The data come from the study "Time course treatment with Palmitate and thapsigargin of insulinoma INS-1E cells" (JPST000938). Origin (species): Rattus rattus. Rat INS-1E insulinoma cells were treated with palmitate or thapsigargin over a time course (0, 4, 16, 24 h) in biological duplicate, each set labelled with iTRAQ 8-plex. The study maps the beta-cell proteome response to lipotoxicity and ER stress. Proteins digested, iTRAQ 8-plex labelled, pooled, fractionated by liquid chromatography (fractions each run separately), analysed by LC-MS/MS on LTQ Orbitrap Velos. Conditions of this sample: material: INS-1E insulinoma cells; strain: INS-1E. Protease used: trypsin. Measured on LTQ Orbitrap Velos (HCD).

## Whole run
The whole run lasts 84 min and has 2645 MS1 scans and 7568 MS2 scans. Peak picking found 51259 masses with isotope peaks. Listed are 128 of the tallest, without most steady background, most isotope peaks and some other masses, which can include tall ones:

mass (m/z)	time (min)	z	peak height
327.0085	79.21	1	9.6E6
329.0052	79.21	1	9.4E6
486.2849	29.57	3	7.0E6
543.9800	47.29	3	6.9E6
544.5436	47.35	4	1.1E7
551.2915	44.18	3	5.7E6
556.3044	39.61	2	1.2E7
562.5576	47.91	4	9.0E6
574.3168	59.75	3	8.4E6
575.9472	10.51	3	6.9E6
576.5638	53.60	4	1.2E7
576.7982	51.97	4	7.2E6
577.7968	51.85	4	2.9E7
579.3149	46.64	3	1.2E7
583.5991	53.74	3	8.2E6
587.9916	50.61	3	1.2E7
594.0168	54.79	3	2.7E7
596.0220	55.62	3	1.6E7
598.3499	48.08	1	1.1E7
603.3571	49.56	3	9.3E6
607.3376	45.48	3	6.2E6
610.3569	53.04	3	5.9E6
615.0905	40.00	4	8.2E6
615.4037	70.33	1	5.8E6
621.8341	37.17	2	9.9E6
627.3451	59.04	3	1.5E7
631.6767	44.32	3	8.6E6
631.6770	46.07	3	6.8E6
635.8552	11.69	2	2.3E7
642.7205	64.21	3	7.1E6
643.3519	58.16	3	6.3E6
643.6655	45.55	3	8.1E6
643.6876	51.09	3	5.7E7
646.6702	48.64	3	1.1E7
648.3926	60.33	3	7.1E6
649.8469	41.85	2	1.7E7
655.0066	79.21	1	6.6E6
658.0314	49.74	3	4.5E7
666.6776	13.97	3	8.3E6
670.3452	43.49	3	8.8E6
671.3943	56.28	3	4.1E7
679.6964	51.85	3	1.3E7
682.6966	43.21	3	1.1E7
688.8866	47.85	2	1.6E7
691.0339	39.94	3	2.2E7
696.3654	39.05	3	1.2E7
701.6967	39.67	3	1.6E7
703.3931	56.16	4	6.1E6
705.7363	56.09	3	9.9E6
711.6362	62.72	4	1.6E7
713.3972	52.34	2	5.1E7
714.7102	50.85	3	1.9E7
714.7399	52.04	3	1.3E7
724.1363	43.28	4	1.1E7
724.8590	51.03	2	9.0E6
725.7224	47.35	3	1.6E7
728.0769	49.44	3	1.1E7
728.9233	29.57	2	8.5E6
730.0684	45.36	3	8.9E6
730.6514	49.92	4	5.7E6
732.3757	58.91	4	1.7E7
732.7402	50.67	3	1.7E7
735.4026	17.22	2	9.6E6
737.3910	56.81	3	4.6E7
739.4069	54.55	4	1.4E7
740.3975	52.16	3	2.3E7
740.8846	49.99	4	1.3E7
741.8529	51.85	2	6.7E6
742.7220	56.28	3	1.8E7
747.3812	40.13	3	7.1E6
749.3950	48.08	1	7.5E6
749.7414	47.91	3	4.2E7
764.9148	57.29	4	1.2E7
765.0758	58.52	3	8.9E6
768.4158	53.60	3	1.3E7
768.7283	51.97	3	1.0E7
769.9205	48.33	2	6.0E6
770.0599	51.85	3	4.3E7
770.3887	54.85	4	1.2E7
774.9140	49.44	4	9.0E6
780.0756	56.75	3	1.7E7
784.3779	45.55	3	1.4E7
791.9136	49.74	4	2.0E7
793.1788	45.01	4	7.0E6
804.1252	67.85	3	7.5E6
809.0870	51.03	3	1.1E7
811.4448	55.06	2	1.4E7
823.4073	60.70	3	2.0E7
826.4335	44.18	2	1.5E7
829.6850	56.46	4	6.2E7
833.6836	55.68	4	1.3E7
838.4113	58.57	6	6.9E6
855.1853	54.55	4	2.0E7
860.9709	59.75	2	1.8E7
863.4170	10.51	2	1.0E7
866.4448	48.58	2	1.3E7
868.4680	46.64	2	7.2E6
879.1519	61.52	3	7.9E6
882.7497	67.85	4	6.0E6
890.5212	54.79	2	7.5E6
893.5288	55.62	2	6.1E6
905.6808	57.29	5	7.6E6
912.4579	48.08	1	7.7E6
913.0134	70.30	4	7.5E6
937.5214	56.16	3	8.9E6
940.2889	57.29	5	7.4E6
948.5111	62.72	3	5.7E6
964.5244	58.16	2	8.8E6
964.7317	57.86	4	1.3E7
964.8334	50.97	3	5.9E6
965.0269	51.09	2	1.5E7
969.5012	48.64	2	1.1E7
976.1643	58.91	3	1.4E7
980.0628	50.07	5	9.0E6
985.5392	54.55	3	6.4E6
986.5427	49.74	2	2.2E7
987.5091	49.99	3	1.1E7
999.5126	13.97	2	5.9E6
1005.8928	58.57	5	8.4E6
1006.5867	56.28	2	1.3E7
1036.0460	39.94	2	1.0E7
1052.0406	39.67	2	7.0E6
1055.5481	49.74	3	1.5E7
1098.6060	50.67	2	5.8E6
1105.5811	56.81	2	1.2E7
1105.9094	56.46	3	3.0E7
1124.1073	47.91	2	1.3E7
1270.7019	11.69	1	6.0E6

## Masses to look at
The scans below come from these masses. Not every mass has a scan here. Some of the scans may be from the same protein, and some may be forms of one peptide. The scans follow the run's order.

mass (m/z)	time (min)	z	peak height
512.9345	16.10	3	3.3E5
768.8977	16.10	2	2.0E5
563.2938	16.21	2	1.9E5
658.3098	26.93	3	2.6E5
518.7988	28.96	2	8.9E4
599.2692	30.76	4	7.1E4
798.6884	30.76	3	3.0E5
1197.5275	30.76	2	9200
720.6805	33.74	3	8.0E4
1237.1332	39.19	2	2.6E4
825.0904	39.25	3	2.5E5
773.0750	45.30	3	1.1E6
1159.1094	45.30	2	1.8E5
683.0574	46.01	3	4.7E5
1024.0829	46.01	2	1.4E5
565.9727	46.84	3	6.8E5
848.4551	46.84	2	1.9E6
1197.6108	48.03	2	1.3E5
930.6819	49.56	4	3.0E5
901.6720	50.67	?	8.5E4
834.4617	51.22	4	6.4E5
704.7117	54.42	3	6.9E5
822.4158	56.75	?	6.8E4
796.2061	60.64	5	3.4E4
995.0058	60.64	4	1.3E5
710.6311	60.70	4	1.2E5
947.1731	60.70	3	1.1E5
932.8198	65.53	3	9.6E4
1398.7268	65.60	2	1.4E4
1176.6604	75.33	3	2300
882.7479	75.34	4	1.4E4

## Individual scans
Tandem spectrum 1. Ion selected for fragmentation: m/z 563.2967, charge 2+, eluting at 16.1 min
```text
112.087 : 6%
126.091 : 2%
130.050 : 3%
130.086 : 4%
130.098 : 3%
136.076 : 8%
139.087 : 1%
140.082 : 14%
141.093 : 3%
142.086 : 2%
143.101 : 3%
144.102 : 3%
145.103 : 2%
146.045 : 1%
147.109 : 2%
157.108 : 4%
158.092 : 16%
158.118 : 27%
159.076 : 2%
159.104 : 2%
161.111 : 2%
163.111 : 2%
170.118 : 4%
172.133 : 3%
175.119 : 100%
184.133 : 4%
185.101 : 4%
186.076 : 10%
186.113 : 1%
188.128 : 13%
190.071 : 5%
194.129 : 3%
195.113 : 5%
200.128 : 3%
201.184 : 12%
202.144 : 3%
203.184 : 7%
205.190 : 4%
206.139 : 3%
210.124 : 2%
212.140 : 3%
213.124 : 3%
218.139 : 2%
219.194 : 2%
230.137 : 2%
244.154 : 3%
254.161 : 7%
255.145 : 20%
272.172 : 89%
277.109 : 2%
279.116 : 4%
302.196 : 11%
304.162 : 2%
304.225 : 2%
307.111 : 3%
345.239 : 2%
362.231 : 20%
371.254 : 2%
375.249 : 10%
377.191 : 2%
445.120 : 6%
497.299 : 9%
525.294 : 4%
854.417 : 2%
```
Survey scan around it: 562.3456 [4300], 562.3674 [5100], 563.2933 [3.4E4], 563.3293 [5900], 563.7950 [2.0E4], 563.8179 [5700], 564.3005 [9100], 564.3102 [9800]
Possible identities:
1) (itraq8)-GYVDDPR | 65%
2) none of these | 35%
Interpreted peaks: 175.119 y1, 272.172 y2, 362.231 b1, 255.145 y2-17, 158.092 y1-17, 497.299 a2, 136.076 imm Y, 254.161 y2-18, 112.087 imm R-17, 157.108 y1-18, 525.294 b2, 854.417 b5

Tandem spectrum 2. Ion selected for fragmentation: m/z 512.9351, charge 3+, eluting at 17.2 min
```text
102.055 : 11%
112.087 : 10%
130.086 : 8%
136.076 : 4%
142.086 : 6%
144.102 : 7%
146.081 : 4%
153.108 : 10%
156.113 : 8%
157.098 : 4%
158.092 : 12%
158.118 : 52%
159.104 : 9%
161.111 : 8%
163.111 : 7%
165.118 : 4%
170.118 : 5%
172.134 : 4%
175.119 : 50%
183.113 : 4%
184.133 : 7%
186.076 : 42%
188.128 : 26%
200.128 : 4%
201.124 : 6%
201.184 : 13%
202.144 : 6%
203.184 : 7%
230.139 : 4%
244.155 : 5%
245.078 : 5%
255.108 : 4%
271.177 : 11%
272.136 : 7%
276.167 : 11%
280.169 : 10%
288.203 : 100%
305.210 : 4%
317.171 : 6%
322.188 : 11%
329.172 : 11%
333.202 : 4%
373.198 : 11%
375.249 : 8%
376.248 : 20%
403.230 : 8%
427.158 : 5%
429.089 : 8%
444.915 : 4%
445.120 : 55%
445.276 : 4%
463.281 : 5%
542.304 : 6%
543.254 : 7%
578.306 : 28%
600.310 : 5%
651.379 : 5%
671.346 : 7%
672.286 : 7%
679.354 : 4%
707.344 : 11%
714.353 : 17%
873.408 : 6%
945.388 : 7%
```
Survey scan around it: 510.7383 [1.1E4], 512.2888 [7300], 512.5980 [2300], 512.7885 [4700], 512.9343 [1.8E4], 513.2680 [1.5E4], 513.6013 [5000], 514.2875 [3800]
Possible identities:
1) (itraq8)-ASDEVGDRDLR | 99%
Interpreted peaks: 288.203 y2, 175.119 y1, 578.306 b3, 376.248 b1, 714.353 y6-17, 158.092 y1-17, 102.055 imm E, 329.172 y5-17^2, 271.177 y2-17, 707.344 b4, 280.169 y4^2, 112.087 imm R-17, 403.230 y3, 542.304 y4-17, 463.281 b2, 679.354 a4, 305.210 intact tag, 445.276 b2-18

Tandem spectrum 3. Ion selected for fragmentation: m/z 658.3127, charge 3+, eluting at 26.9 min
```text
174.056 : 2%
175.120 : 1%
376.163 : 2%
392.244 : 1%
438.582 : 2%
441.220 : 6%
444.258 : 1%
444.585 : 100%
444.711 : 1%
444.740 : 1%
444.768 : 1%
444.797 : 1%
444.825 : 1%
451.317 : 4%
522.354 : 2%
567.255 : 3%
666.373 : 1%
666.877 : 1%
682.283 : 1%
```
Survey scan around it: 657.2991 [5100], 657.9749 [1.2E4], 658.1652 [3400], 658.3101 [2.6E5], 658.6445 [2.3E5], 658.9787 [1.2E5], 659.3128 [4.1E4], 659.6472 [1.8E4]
Possible identities:
1) (itraq8)-SLREEQEDDSSW(diox)R | 40%
2) none of these | 60%
Interpreted peaks: 567.255 y4, 376.163 y2-17, 175.120 y1, 682.283 y5, 392.244 b1

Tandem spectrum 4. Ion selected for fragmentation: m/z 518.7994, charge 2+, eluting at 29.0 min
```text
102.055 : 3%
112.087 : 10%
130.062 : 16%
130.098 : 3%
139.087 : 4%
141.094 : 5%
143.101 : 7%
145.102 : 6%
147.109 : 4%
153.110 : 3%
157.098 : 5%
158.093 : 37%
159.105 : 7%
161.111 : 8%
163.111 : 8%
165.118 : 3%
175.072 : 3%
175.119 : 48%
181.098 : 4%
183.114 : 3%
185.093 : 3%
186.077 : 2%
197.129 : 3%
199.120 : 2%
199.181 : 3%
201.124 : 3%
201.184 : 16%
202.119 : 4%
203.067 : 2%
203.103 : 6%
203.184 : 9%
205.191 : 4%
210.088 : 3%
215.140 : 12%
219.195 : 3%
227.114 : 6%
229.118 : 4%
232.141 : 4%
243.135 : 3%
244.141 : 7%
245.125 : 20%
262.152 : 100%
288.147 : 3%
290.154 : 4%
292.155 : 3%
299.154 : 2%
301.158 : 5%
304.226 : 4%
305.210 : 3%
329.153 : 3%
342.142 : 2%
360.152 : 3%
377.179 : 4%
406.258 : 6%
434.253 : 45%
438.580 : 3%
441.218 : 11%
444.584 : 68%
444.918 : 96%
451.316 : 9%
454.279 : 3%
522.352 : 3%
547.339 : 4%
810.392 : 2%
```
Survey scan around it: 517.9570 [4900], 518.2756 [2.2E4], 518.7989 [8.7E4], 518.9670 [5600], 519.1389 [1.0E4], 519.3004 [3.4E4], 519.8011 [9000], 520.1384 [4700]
Possible identities: no confident match

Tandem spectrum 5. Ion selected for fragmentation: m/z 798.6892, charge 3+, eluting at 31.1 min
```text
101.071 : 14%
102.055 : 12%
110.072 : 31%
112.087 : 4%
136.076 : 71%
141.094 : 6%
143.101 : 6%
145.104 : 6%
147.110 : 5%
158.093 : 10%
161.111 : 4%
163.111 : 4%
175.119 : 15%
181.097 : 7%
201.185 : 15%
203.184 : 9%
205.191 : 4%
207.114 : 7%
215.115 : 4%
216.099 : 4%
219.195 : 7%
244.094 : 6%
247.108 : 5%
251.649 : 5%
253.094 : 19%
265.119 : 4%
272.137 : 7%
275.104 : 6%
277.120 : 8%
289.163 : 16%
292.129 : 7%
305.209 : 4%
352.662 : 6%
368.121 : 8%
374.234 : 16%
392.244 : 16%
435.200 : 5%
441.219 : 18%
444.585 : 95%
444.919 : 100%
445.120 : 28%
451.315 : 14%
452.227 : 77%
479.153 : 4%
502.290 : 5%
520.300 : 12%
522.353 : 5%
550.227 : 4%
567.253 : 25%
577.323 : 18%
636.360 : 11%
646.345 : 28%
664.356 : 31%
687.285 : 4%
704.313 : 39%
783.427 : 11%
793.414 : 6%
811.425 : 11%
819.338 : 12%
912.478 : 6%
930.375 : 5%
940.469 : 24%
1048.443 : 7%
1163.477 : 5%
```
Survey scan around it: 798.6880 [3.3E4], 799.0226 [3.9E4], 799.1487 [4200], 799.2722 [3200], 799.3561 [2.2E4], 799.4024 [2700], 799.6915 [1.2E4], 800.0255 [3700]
Possible identities:
1) (itraq8)-SQGSFEYQDTQDHDYGGR | 99%
Interpreted peaks: 452.227 y4, 136.076 imm Y, 704.313 y6, 110.072 imm H, 664.356 b4, 646.345 b4-18, 567.253 y5, 940.469 b6, 253.094 DH internal, 577.323 b3, 289.163 y3, 392.244 b1, 175.119 y1, 101.071 imm Q, 102.055 imm E, 819.338 y7, 520.300 b2, 783.427 a5, 811.425 b5, 636.360 a4, 158.093 y1-17, 277.120 FE internal, 368.121 DHD internal, 272.137 y3-17, 292.129 YQ internal, 1048.443 y9, 244.094 QD internal, 793.414 b5-18, 352.662 y6^2, 912.478 a6, 435.200 y4-17, 930.375 y8-17, 502.290 b2-18, 1163.477 y10, 550.227 y5-17, 216.099 QD-28 internal, 112.087 imm R-17, 305.209 intact tag, 687.285 y6-17, 215.115 y2-17

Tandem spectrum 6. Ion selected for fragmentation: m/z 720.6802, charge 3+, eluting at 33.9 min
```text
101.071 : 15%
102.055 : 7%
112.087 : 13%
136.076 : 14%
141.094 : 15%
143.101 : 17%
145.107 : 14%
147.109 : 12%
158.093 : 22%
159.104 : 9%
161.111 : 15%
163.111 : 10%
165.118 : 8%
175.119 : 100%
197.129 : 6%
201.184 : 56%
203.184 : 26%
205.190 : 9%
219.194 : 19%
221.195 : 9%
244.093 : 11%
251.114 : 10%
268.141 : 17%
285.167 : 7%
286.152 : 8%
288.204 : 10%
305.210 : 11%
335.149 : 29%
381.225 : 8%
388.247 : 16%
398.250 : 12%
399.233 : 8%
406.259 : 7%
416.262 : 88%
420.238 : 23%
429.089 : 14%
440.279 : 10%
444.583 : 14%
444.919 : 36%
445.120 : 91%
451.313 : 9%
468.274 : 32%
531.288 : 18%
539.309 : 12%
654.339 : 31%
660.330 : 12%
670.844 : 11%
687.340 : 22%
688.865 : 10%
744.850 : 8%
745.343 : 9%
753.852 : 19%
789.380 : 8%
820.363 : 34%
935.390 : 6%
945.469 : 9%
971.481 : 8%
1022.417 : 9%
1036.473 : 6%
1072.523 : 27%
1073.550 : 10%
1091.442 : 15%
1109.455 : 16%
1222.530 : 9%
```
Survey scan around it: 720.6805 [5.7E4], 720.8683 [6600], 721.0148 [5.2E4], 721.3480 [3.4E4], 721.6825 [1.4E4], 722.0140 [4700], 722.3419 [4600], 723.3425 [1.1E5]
Possible identities:
1) (itraq8)-YADQRLSSDC(cam)EDQIR | 99%
Interpreted peaks: 175.119 y1, 416.262 y3, 820.363 y6, 468.274 b1, 654.339 b3, 158.093 y1-17, 753.852 y12^2, 531.288 y4, 1109.455 y9, 101.071 imm Q, 1091.442 y9-18, 136.076 imm Y, 112.087 imm R-17, 660.330 y5, 539.309 b2, 398.250 y3-18, 305.210 intact tag, 244.093 DQ internal, 670.844 b9^2, 440.279 a1, 288.204 y2, 1022.417 y8, 1222.530 y10, 745.343 y12-17^2, 744.850 y12-18^2, 399.233 y3-17, 102.055 imm E, 285.167 QR internal, 935.390 y7

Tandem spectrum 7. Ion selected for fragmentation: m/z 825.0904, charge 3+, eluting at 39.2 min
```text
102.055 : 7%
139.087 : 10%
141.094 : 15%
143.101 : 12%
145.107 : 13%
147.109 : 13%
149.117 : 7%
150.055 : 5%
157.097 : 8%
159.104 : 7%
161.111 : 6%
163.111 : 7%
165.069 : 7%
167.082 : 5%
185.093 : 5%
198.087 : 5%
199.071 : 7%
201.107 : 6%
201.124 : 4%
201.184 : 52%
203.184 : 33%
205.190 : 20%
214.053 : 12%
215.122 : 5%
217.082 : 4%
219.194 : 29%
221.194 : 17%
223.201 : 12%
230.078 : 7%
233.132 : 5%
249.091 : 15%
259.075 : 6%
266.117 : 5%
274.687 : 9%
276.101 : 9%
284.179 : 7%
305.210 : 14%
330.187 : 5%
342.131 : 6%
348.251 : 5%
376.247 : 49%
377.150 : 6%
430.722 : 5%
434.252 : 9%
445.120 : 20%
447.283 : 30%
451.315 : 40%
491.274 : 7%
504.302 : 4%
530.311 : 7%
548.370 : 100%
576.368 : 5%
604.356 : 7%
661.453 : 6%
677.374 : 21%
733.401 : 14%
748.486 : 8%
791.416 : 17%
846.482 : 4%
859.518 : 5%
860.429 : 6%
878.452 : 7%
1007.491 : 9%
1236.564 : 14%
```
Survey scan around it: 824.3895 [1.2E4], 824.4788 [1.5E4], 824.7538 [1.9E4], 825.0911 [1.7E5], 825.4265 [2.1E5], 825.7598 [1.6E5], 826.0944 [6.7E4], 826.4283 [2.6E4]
Possible identities:
1) (itraq8)-AATENSENDITM(ox)QSLPK(itraq8) | 99%
Interpreted peaks: 548.370 y2, 376.247 b1, 451.315 y1, 447.283 b2, 677.374 b4, 791.416 b5, 249.091 TM(ox) internal, 1236.564 b9, 305.210 intact tag, 1007.491 b7, 276.101 M(ox)Q internal, 274.687 y2^2, 748.486 y4, 199.071 SE-18 internal, 230.078 ND internal, 878.452 b6, 102.055 imm E, 377.150 TM(ox)Q internal, 661.453 y3, 860.429 b6-18, 859.518 y5-17, 348.251 a1, 201.124 SL internal, 217.082 SE internal

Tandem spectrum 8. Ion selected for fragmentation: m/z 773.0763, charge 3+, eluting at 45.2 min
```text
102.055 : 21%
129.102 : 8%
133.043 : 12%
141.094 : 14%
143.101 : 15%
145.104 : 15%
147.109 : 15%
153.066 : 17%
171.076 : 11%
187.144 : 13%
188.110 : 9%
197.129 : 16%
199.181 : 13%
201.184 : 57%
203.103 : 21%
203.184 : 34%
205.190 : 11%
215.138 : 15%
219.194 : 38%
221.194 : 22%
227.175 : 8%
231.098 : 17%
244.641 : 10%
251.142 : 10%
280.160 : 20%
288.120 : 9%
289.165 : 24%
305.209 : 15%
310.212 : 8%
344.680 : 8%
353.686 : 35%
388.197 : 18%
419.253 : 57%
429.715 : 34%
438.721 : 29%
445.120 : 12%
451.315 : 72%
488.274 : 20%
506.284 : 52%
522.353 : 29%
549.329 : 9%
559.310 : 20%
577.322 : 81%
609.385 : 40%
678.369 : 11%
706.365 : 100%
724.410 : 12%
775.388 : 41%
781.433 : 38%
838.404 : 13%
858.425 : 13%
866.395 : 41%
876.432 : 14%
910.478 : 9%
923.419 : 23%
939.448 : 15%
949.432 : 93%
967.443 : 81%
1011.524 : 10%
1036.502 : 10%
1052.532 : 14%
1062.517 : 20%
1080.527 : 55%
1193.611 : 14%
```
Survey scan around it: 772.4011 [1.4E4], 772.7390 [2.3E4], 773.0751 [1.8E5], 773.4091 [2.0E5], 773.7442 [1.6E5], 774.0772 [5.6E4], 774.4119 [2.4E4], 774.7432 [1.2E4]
Possible identities:
1) (itraq8)-NSAEC(cam)TLILTEGDSAK(itraq8) | 99%
Interpreted peaks: 706.365 b4, 949.432 b6-18, 967.443 b6, 577.322 b3, 451.315 y1, 419.253 b1, 1080.527 b7, 506.284 b2, 866.395 b5, 609.385 y3, 781.433 y5, 522.353 y2, 203.103 TE-28 internal, 102.055 imm E, 488.274 b2-18, 1062.517 b7-18, 559.310 b3-18, 231.098 TE internal, 197.129 TL-18 internal, 305.209 intact tag, 939.448 a6, 215.138 TL internal, 1052.532 a7, 1193.611 b8, 838.404 a5, 187.144 TL-28 internal, 199.181 LI-28 internal, 133.043 imm C(cam), 724.410 y4, 678.369 a4, 1011.524 y7, 288.120 SAE internal, 910.478 y6, 549.329 a3, 227.175 LI internal

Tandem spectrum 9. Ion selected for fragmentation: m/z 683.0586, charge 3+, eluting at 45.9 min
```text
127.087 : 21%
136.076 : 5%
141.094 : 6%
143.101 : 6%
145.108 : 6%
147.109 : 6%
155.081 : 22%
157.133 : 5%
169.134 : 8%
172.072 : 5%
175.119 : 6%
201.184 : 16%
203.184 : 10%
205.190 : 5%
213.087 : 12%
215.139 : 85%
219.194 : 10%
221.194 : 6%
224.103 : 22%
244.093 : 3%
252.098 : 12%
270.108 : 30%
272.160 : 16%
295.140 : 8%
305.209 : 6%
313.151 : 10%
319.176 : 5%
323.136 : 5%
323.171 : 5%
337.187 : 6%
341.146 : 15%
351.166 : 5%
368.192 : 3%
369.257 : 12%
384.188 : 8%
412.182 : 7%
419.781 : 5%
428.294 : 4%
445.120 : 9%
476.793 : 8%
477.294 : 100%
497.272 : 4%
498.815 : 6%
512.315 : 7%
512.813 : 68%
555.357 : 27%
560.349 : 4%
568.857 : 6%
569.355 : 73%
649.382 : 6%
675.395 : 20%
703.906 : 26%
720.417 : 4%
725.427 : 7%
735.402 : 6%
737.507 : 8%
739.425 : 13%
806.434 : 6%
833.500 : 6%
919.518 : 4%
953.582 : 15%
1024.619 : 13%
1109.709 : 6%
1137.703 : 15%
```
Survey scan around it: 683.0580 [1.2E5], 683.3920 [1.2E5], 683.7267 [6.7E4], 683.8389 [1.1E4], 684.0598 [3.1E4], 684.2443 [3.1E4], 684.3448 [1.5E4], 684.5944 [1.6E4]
Possible identities:
1) (itraq8)-K(itraq8)TDALPDGAALNGPV | 99%
Interpreted peaks: 477.294 b3^2, 215.139 y2, 569.355 b5^2, 512.813 b4^2, 270.108 PDG internal, 703.906 b8^2, 155.081 GP internal, 127.087 GP-28 internal, 675.395 b7^2, 272.160 y3, 953.582 b3, 1137.703 b5, 341.146 PDGA internal, 1024.619 b4, 739.425 b9^2, 213.087 PD internal, 369.257 b1^2, 737.507 b1, 412.182 PDGAA internal, 305.209 intact tag, 1109.709 a5, 419.781 b2^2, 172.072 NG internal, 560.349 b5-18^2, 368.192 y4-18, 244.093 DGA internal

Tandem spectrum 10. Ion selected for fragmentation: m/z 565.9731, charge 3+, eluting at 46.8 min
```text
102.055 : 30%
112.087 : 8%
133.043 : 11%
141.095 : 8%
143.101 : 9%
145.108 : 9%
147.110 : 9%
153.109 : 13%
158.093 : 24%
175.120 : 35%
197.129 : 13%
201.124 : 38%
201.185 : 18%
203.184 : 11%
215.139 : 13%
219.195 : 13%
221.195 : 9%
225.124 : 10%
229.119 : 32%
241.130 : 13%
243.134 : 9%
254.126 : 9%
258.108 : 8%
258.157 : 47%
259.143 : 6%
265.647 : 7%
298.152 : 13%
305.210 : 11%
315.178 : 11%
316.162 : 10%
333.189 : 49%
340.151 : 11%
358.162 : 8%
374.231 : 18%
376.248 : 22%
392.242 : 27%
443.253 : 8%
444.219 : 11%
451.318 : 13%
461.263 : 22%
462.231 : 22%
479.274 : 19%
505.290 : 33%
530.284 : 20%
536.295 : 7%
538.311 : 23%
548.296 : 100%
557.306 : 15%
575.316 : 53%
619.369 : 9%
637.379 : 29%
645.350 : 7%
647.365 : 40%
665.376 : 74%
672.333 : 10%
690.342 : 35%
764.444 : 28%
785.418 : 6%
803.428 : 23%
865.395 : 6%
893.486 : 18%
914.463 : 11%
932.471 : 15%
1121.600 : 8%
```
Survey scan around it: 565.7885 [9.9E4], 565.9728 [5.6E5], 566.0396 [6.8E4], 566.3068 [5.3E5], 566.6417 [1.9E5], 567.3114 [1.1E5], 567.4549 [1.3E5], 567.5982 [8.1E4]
Possible identities:
1) (itraq8)-SSSVVELDLEGTR | 99%
Interpreted peaks: 548.296 b3-18, 665.376 b4, 575.316 y5, 333.189 y3, 258.157 y2-18, 647.365 b4-18, 201.124 VE-28 internal, 690.342 y6, 175.120 y1, 229.119 VE internal, 102.055 imm E, 637.379 a4, 764.444 b5, 392.242 b1, 158.093 y1-17, 803.428 y7, 538.311 a3, 462.231 y4, 461.263 b2-18, 479.274 b2, 893.486 b6, 932.471 y8, 557.306 y5-18, 215.139 EL-28 internal, 315.178 y3-18, 305.210 intact tag, 340.151 ELD-18 internal, 914.463 y8-18, 444.219 y4-18, 672.333 y6-18, 316.162 y3-17, 225.124 EL-18 internal, 243.134 EL internal, 358.162 ELD internal, 112.087 imm R-17, 1121.600 b8, 259.143 y2-17, 785.418 y7-18

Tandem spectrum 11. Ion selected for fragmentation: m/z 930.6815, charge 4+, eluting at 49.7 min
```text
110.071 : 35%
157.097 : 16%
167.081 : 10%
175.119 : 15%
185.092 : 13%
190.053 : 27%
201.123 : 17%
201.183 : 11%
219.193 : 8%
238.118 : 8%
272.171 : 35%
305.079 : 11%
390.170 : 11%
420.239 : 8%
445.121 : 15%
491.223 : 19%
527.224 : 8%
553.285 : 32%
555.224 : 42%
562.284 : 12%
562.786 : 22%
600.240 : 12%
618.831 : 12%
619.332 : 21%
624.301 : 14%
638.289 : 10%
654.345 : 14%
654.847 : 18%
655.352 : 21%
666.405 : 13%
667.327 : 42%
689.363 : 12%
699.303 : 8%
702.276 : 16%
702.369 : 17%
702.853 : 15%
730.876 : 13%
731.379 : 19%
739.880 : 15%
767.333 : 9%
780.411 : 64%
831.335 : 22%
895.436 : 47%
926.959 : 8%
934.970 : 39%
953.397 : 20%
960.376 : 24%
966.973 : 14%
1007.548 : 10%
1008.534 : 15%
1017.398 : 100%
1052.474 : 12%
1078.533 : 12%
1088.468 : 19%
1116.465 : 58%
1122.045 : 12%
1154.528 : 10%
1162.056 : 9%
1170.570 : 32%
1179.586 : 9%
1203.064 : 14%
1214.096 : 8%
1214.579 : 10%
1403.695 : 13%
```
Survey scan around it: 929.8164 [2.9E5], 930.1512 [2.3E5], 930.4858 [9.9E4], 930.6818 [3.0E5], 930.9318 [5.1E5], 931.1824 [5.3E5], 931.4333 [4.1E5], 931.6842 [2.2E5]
Possible identities:
1) (ac)-M(ox)DIHFEEGVLSPSATDM(ox)RPEPPNSLDLNGSHPR | 99%
Interpreted peaks: 1017.398 b8, 780.411 y7, 1116.465 b9, 895.436 y8, 555.224 b4, 667.327 y6, 934.970 y17-64^2, 272.171 y2, 110.071 imm H, 553.285 y5, 190.053 b1, 960.376 b7, 831.335 b6, 953.397 b8-64, 491.223 b4-64, 1088.468 a9, 201.123 LS internal, 157.097 GV internal, 175.119 y1, 1008.534 y9, 966.973 y17^2, 624.301 PPNSLD internal, 1403.695 y13, 185.092 SP internal, 1052.474 b9-64, 1078.533 y10-17, 305.079 b2, 390.170 a3, 638.289 b5-64, 167.081 SP-18 internal, 767.333 b6-64, 527.224 a4

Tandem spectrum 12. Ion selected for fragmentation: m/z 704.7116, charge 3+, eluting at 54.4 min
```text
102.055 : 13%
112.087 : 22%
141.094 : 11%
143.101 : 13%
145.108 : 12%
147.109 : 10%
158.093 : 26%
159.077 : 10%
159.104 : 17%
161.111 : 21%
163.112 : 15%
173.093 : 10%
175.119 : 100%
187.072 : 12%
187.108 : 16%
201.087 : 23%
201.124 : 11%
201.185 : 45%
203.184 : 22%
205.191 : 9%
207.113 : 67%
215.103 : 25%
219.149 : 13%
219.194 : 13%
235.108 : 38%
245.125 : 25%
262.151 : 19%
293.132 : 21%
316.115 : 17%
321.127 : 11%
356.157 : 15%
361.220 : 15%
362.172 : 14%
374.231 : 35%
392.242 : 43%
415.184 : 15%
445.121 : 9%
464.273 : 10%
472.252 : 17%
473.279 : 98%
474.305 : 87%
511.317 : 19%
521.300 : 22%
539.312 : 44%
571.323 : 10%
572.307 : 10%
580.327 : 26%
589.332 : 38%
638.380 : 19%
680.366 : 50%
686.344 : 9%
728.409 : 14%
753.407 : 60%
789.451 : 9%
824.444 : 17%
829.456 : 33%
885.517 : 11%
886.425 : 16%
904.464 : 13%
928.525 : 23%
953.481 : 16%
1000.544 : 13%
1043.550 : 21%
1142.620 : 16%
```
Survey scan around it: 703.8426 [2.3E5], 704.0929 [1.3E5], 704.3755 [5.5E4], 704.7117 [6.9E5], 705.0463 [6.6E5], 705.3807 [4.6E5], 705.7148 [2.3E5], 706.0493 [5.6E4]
Possible identities:
1) (itraq8)-SFVDAEVDVTRDIVSR | 99%
Interpreted peaks: 175.119 y1, 473.279 y8^2, 474.305 y4, 753.407 b4, 680.366 y12^2, 539.312 b2, 392.242 b1, 589.332 y5, 829.456 y7-17, 158.093 y1-17, 580.327 y10^2, 245.125 y2-17, 215.103 VD internal, 928.525 y8-17, 201.087 AE internal, 112.087 imm R-17, 521.300 b2-18, 1043.550 y9-17, 262.151 y2, 638.380 b3, 511.317 a2, 472.252 DVTR internal, 824.444 b5, 316.115 DAE internal, 187.108 VS internal, 1142.620 y10-17, 953.481 b6, 361.220 y3, 415.184 VDAE internal, 362.172 FVD internal, 728.409 y6-17, 102.055 imm E, 187.072 DA internal, 201.124 VT internal, 173.093 AE-28 internal, 571.323 y5-18, 464.273 y8-18^2, 159.077 DA-28 internal, 572.307 y5-17

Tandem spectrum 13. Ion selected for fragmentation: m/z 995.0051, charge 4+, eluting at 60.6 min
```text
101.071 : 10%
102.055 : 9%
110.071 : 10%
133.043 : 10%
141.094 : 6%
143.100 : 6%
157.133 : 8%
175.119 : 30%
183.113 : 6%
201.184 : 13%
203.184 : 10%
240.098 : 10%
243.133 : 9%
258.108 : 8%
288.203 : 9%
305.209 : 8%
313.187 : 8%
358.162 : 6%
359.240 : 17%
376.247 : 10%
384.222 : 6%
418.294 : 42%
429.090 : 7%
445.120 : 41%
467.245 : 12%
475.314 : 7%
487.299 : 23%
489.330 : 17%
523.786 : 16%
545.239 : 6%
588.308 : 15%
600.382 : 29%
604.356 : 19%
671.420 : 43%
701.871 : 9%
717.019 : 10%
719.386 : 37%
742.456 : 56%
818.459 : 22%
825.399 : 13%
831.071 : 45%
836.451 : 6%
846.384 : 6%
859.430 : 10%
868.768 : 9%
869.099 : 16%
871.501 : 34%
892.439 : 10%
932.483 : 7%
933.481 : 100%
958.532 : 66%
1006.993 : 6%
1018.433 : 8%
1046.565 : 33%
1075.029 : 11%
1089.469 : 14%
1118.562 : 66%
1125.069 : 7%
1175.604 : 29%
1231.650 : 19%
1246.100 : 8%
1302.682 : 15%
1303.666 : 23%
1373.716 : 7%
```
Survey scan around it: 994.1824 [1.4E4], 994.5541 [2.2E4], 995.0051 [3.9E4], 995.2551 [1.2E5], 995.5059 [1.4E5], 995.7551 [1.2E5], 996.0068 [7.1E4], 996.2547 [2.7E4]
Possible identities:
1) (itraq8)-LADDVDLEQVANETHGHVGADLAALC(cam)SEAALQAIR | 99%
Interpreted peaks: 933.481 b6, 958.532 y9, 1118.562 y10, 742.456 y7, 831.071 b21^3, 671.420 y6, 418.294 b1, 719.386 b4, 871.501 y8, 1046.565 b7, 175.119 y1, 1175.604 b8, 600.382 y5, 487.299 y4, 1303.666 b9, 818.459 b5, 604.356 b3, 1231.650 y11, 489.330 b2, 359.240 y3, 869.099 b22^3 13C, 1302.682 y12, 1075.029 b17^2, 133.043 imm C(cam), 110.071 imm H, 101.071 imm Q, 240.098 EQ-18 internal, 892.439 b23^3, 717.019 b17^3, 288.203 y2, 868.768 b22^3, 102.055 imm E, 243.133 LE internal, 305.209 intact tag, 258.108 EQ internal, 1246.100 b21^2, 313.187 ALQ internal, 1373.716 y13, 358.162 DLE internal, 384.222 AALQ internal

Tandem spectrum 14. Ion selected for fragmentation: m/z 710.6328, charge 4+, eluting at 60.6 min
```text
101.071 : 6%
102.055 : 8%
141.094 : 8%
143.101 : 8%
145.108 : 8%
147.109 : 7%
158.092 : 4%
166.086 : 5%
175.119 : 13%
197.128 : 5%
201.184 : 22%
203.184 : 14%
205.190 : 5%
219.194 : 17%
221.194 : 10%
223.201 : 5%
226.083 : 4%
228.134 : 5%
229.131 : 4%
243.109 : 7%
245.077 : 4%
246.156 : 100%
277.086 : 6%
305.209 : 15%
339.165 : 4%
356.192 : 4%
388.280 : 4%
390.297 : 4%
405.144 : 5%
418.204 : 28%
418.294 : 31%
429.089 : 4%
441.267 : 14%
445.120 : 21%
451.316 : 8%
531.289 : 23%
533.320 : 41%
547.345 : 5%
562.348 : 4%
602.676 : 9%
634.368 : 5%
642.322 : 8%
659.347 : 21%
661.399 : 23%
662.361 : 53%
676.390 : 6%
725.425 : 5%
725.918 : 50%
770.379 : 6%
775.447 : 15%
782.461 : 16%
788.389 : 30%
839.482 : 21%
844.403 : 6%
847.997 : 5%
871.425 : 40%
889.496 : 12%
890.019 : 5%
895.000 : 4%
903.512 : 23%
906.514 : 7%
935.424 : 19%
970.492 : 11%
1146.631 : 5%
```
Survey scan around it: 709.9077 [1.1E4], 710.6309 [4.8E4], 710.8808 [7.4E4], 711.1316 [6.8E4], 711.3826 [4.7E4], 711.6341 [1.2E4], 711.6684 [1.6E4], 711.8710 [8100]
Possible identities:
1) (itraq8)-IDEINK(itraq8)ELNQVM(ox)EQLGDAR | 99%
Interpreted peaks: 246.156 y2, 662.361 b3, 725.918 b7^2, 533.320 b2, 871.425 y8-64, 418.294 b1, 788.389 y7, 418.204 y4, 661.399 b6^2, 903.512 b10^2, 531.289 y5, 659.347 y6, 839.482 b9^2, 935.424 y8, 782.461 b8^2, 775.447 b4, 305.209 intact tag, 175.119 y1, 889.496 b5, 970.492 y9-64, 102.055 imm E, 642.322 y6-17, 243.109 NQ internal, 101.071 imm Q, 676.390 NK(itraq8)E internal, 277.086 M(ox)E internal, 770.379 y7-18, 228.134 IN internal, 405.144 M(ox)EQ internal, 547.345 NK(itraq8) internal, 634.368 a3, 245.077 DE internal, 390.297 a1, 895.000 b10-17^2, 158.092 y1-17, 356.192 LNQ internal, 562.348 K(itraq8)E internal, 229.131 y2-17

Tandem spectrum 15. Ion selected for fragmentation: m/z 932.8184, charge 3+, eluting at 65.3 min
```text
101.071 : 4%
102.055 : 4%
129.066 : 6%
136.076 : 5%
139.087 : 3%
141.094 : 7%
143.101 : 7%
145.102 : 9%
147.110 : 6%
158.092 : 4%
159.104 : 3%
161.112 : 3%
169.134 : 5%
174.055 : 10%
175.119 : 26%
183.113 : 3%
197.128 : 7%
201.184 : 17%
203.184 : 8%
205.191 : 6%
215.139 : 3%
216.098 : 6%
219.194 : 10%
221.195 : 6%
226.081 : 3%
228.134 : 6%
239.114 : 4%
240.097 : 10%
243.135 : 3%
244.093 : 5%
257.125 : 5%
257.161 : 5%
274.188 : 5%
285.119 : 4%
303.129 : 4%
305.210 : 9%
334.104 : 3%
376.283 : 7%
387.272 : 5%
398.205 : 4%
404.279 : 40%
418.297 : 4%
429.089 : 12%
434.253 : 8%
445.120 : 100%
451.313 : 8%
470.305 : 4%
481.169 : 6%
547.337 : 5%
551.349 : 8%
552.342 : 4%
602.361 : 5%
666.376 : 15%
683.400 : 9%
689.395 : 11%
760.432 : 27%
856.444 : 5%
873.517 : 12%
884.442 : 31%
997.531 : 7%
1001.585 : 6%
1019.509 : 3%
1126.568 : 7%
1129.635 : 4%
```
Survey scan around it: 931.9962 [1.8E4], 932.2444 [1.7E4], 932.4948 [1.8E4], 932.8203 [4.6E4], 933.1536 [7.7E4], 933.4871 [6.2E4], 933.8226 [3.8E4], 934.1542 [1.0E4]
Possible identities:
1) (itraq8)-VFDW(diox)IEANLNEQQIASNTLVR | 90%
Interpreted peaks: 404.279 b1, 884.442 b4, 760.432 y7, 175.119 y1, 666.376 b3, 873.517 y8, 689.395 y6, 305.210 intact tag, 551.349 b2, 1126.568 b6, 376.283 a1, 997.531 b5, 481.169 FDW(diox) internal, 1001.585 y9, 387.272 y3, 257.161 y2-17, 274.188 y2, 602.361 y5, 856.444 a4, 101.071 imm Q, 285.119 SNT-18 internal, 102.055 imm E, 470.305 y4-18, 1129.635 y10, 303.129 SNT internal, 158.092 y1-17

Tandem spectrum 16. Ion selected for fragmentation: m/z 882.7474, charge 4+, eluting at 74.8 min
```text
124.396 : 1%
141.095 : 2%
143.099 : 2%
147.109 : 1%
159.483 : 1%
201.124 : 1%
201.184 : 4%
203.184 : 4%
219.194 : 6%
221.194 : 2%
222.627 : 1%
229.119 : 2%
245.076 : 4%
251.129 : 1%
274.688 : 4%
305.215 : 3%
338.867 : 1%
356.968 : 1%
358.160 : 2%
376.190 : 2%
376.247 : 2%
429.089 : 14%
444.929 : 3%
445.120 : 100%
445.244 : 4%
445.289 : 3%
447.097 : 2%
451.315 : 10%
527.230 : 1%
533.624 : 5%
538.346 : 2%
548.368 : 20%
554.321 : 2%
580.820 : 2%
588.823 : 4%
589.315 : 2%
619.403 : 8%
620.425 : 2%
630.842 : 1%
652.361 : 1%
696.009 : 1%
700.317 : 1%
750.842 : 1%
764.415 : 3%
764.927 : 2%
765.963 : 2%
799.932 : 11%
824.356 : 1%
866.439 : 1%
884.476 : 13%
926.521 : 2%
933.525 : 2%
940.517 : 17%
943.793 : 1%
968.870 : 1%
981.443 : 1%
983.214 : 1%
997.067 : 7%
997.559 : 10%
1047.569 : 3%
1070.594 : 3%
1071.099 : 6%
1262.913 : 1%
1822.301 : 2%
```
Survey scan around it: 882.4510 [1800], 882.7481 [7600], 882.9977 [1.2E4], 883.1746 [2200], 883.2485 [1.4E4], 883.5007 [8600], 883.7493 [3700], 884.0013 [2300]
Possible identities:
1) (itraq8)-AFEEAEK(itraq8)NAPAIIFIDELDAIAPK(itraq8) | 90%
Interpreted peaks: 548.368 y2, 940.517 b12^2, 799.932 b9^2, 997.559 b13^2 13C, 451.315 y1, 619.403 y3, 997.067 b13^2, 1071.099 b14^2 13C, 274.688 y2^2, 764.415 b8^2, 1070.594 b14^2, 305.215 intact tag, 376.190 FID internal, 358.160 IDE internal, 764.927 b8^2 13C, 376.247 b1, 652.361 b3

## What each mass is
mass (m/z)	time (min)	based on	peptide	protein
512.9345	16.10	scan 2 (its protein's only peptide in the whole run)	(itraq8)-ASDEVGDRDLR	Txlna (rests on one peptide)
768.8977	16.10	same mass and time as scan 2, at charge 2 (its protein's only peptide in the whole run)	(itraq8)-ASDEVGDRDLR	Txlna (rests on one peptide)
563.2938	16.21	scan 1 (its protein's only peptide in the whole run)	(itraq8)-GYVDDPR (uncertain)	Nudt9 (or a close relative), if the peptide is right (rests on one peptide)
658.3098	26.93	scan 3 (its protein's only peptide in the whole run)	(itraq8)-SLREEQEDDSSW(diox)R (only a guess)	Gigyf1, if the peptide is right (rests on one peptide)
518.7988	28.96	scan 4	unassigned	-
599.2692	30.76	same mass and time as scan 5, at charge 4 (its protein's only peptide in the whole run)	(itraq8)-SQGSFEYQDTQDHDYGGR	Bsn (rests on one peptide)
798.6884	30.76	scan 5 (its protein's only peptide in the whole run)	(itraq8)-SQGSFEYQDTQDHDYGGR	Bsn (rests on one peptide)
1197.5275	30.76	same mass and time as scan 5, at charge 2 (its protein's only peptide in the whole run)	(itraq8)-SQGSFEYQDTQDHDYGGR	Bsn (rests on one peptide)
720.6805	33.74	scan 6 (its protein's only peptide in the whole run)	(itraq8)-YADQRLSSDC(cam)EDQIR	Glg1 (rests on one peptide)
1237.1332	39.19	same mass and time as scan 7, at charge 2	(itraq8)-AATENSENDITM(ox)QSLPK(itraq8)	Atrx
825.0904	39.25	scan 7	(itraq8)-AATENSENDITM(ox)QSLPK(itraq8)	Atrx
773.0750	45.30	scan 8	(itraq8)-NSAEC(cam)TLILTEGDSAK(itraq8)	Top2a
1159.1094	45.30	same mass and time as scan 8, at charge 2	(itraq8)-NSAEC(cam)TLILTEGDSAK(itraq8)	Top2a
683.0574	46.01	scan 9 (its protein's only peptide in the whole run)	(itraq8)-K(itraq8)TDALPDGAALNGPV	Ppp6r2 (rests on one peptide)
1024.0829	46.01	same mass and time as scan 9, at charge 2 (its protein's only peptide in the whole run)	(itraq8)-K(itraq8)TDALPDGAALNGPV	Ppp6r2 (rests on one peptide)
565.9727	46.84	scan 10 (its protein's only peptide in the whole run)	(itraq8)-SSSVVELDLEGTR	Larp7 (rests on one peptide)
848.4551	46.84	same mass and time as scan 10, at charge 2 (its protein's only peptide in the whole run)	(itraq8)-SSSVVELDLEGTR	Larp7 (rests on one peptide)
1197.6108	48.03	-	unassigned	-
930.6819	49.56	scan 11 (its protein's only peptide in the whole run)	(ac)-M(ox)DIHFEEGVLSPSATDM(ox)RPEPPNSLDLNGSHPR	Prune2 (rests on one peptide)
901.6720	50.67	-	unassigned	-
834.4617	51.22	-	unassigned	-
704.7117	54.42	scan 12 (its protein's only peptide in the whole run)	(itraq8)-SFVDAEVDVTRDIVSR	Cdc73 (rests on one peptide)
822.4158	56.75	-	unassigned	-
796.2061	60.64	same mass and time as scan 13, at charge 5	(itraq8)-LADDVDLEQVANETHGHVGADLAALC(cam)SEAALQAIR	Vcp
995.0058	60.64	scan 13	(itraq8)-LADDVDLEQVANETHGHVGADLAALC(cam)SEAALQAIR	Vcp
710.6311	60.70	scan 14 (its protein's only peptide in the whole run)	(itraq8)-IDEINK(itraq8)ELNQVM(ox)EQLGDAR	Smc1a (rests on one peptide)
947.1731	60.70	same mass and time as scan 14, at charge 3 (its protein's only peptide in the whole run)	(itraq8)-IDEINK(itraq8)ELNQVM(ox)EQLGDAR	Smc1a (rests on one peptide)
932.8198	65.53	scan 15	(itraq8)-VFDW(diox)IEANLNEQQIASNTLVR	Eif4g1
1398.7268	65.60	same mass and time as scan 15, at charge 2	(itraq8)-VFDW(diox)IEANLNEQQIASNTLVR	Eif4g1
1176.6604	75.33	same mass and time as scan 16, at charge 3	(itraq8)-AFEEAEK(itraq8)NAPAIIFIDELDAIAPK(itraq8)	Vcp
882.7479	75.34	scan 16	(itraq8)-AFEEAEK(itraq8)NAPAIIFIDELDAIAPK(itraq8)	Vcp

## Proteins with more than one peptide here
- Scans 13 and 16: 2 peptides of Transitional endoplasmic reticulum ATPase (Vcp, P46462, Rattus norvegicus). These scans cover residues 289-312 and 390-424 of its 806 residues.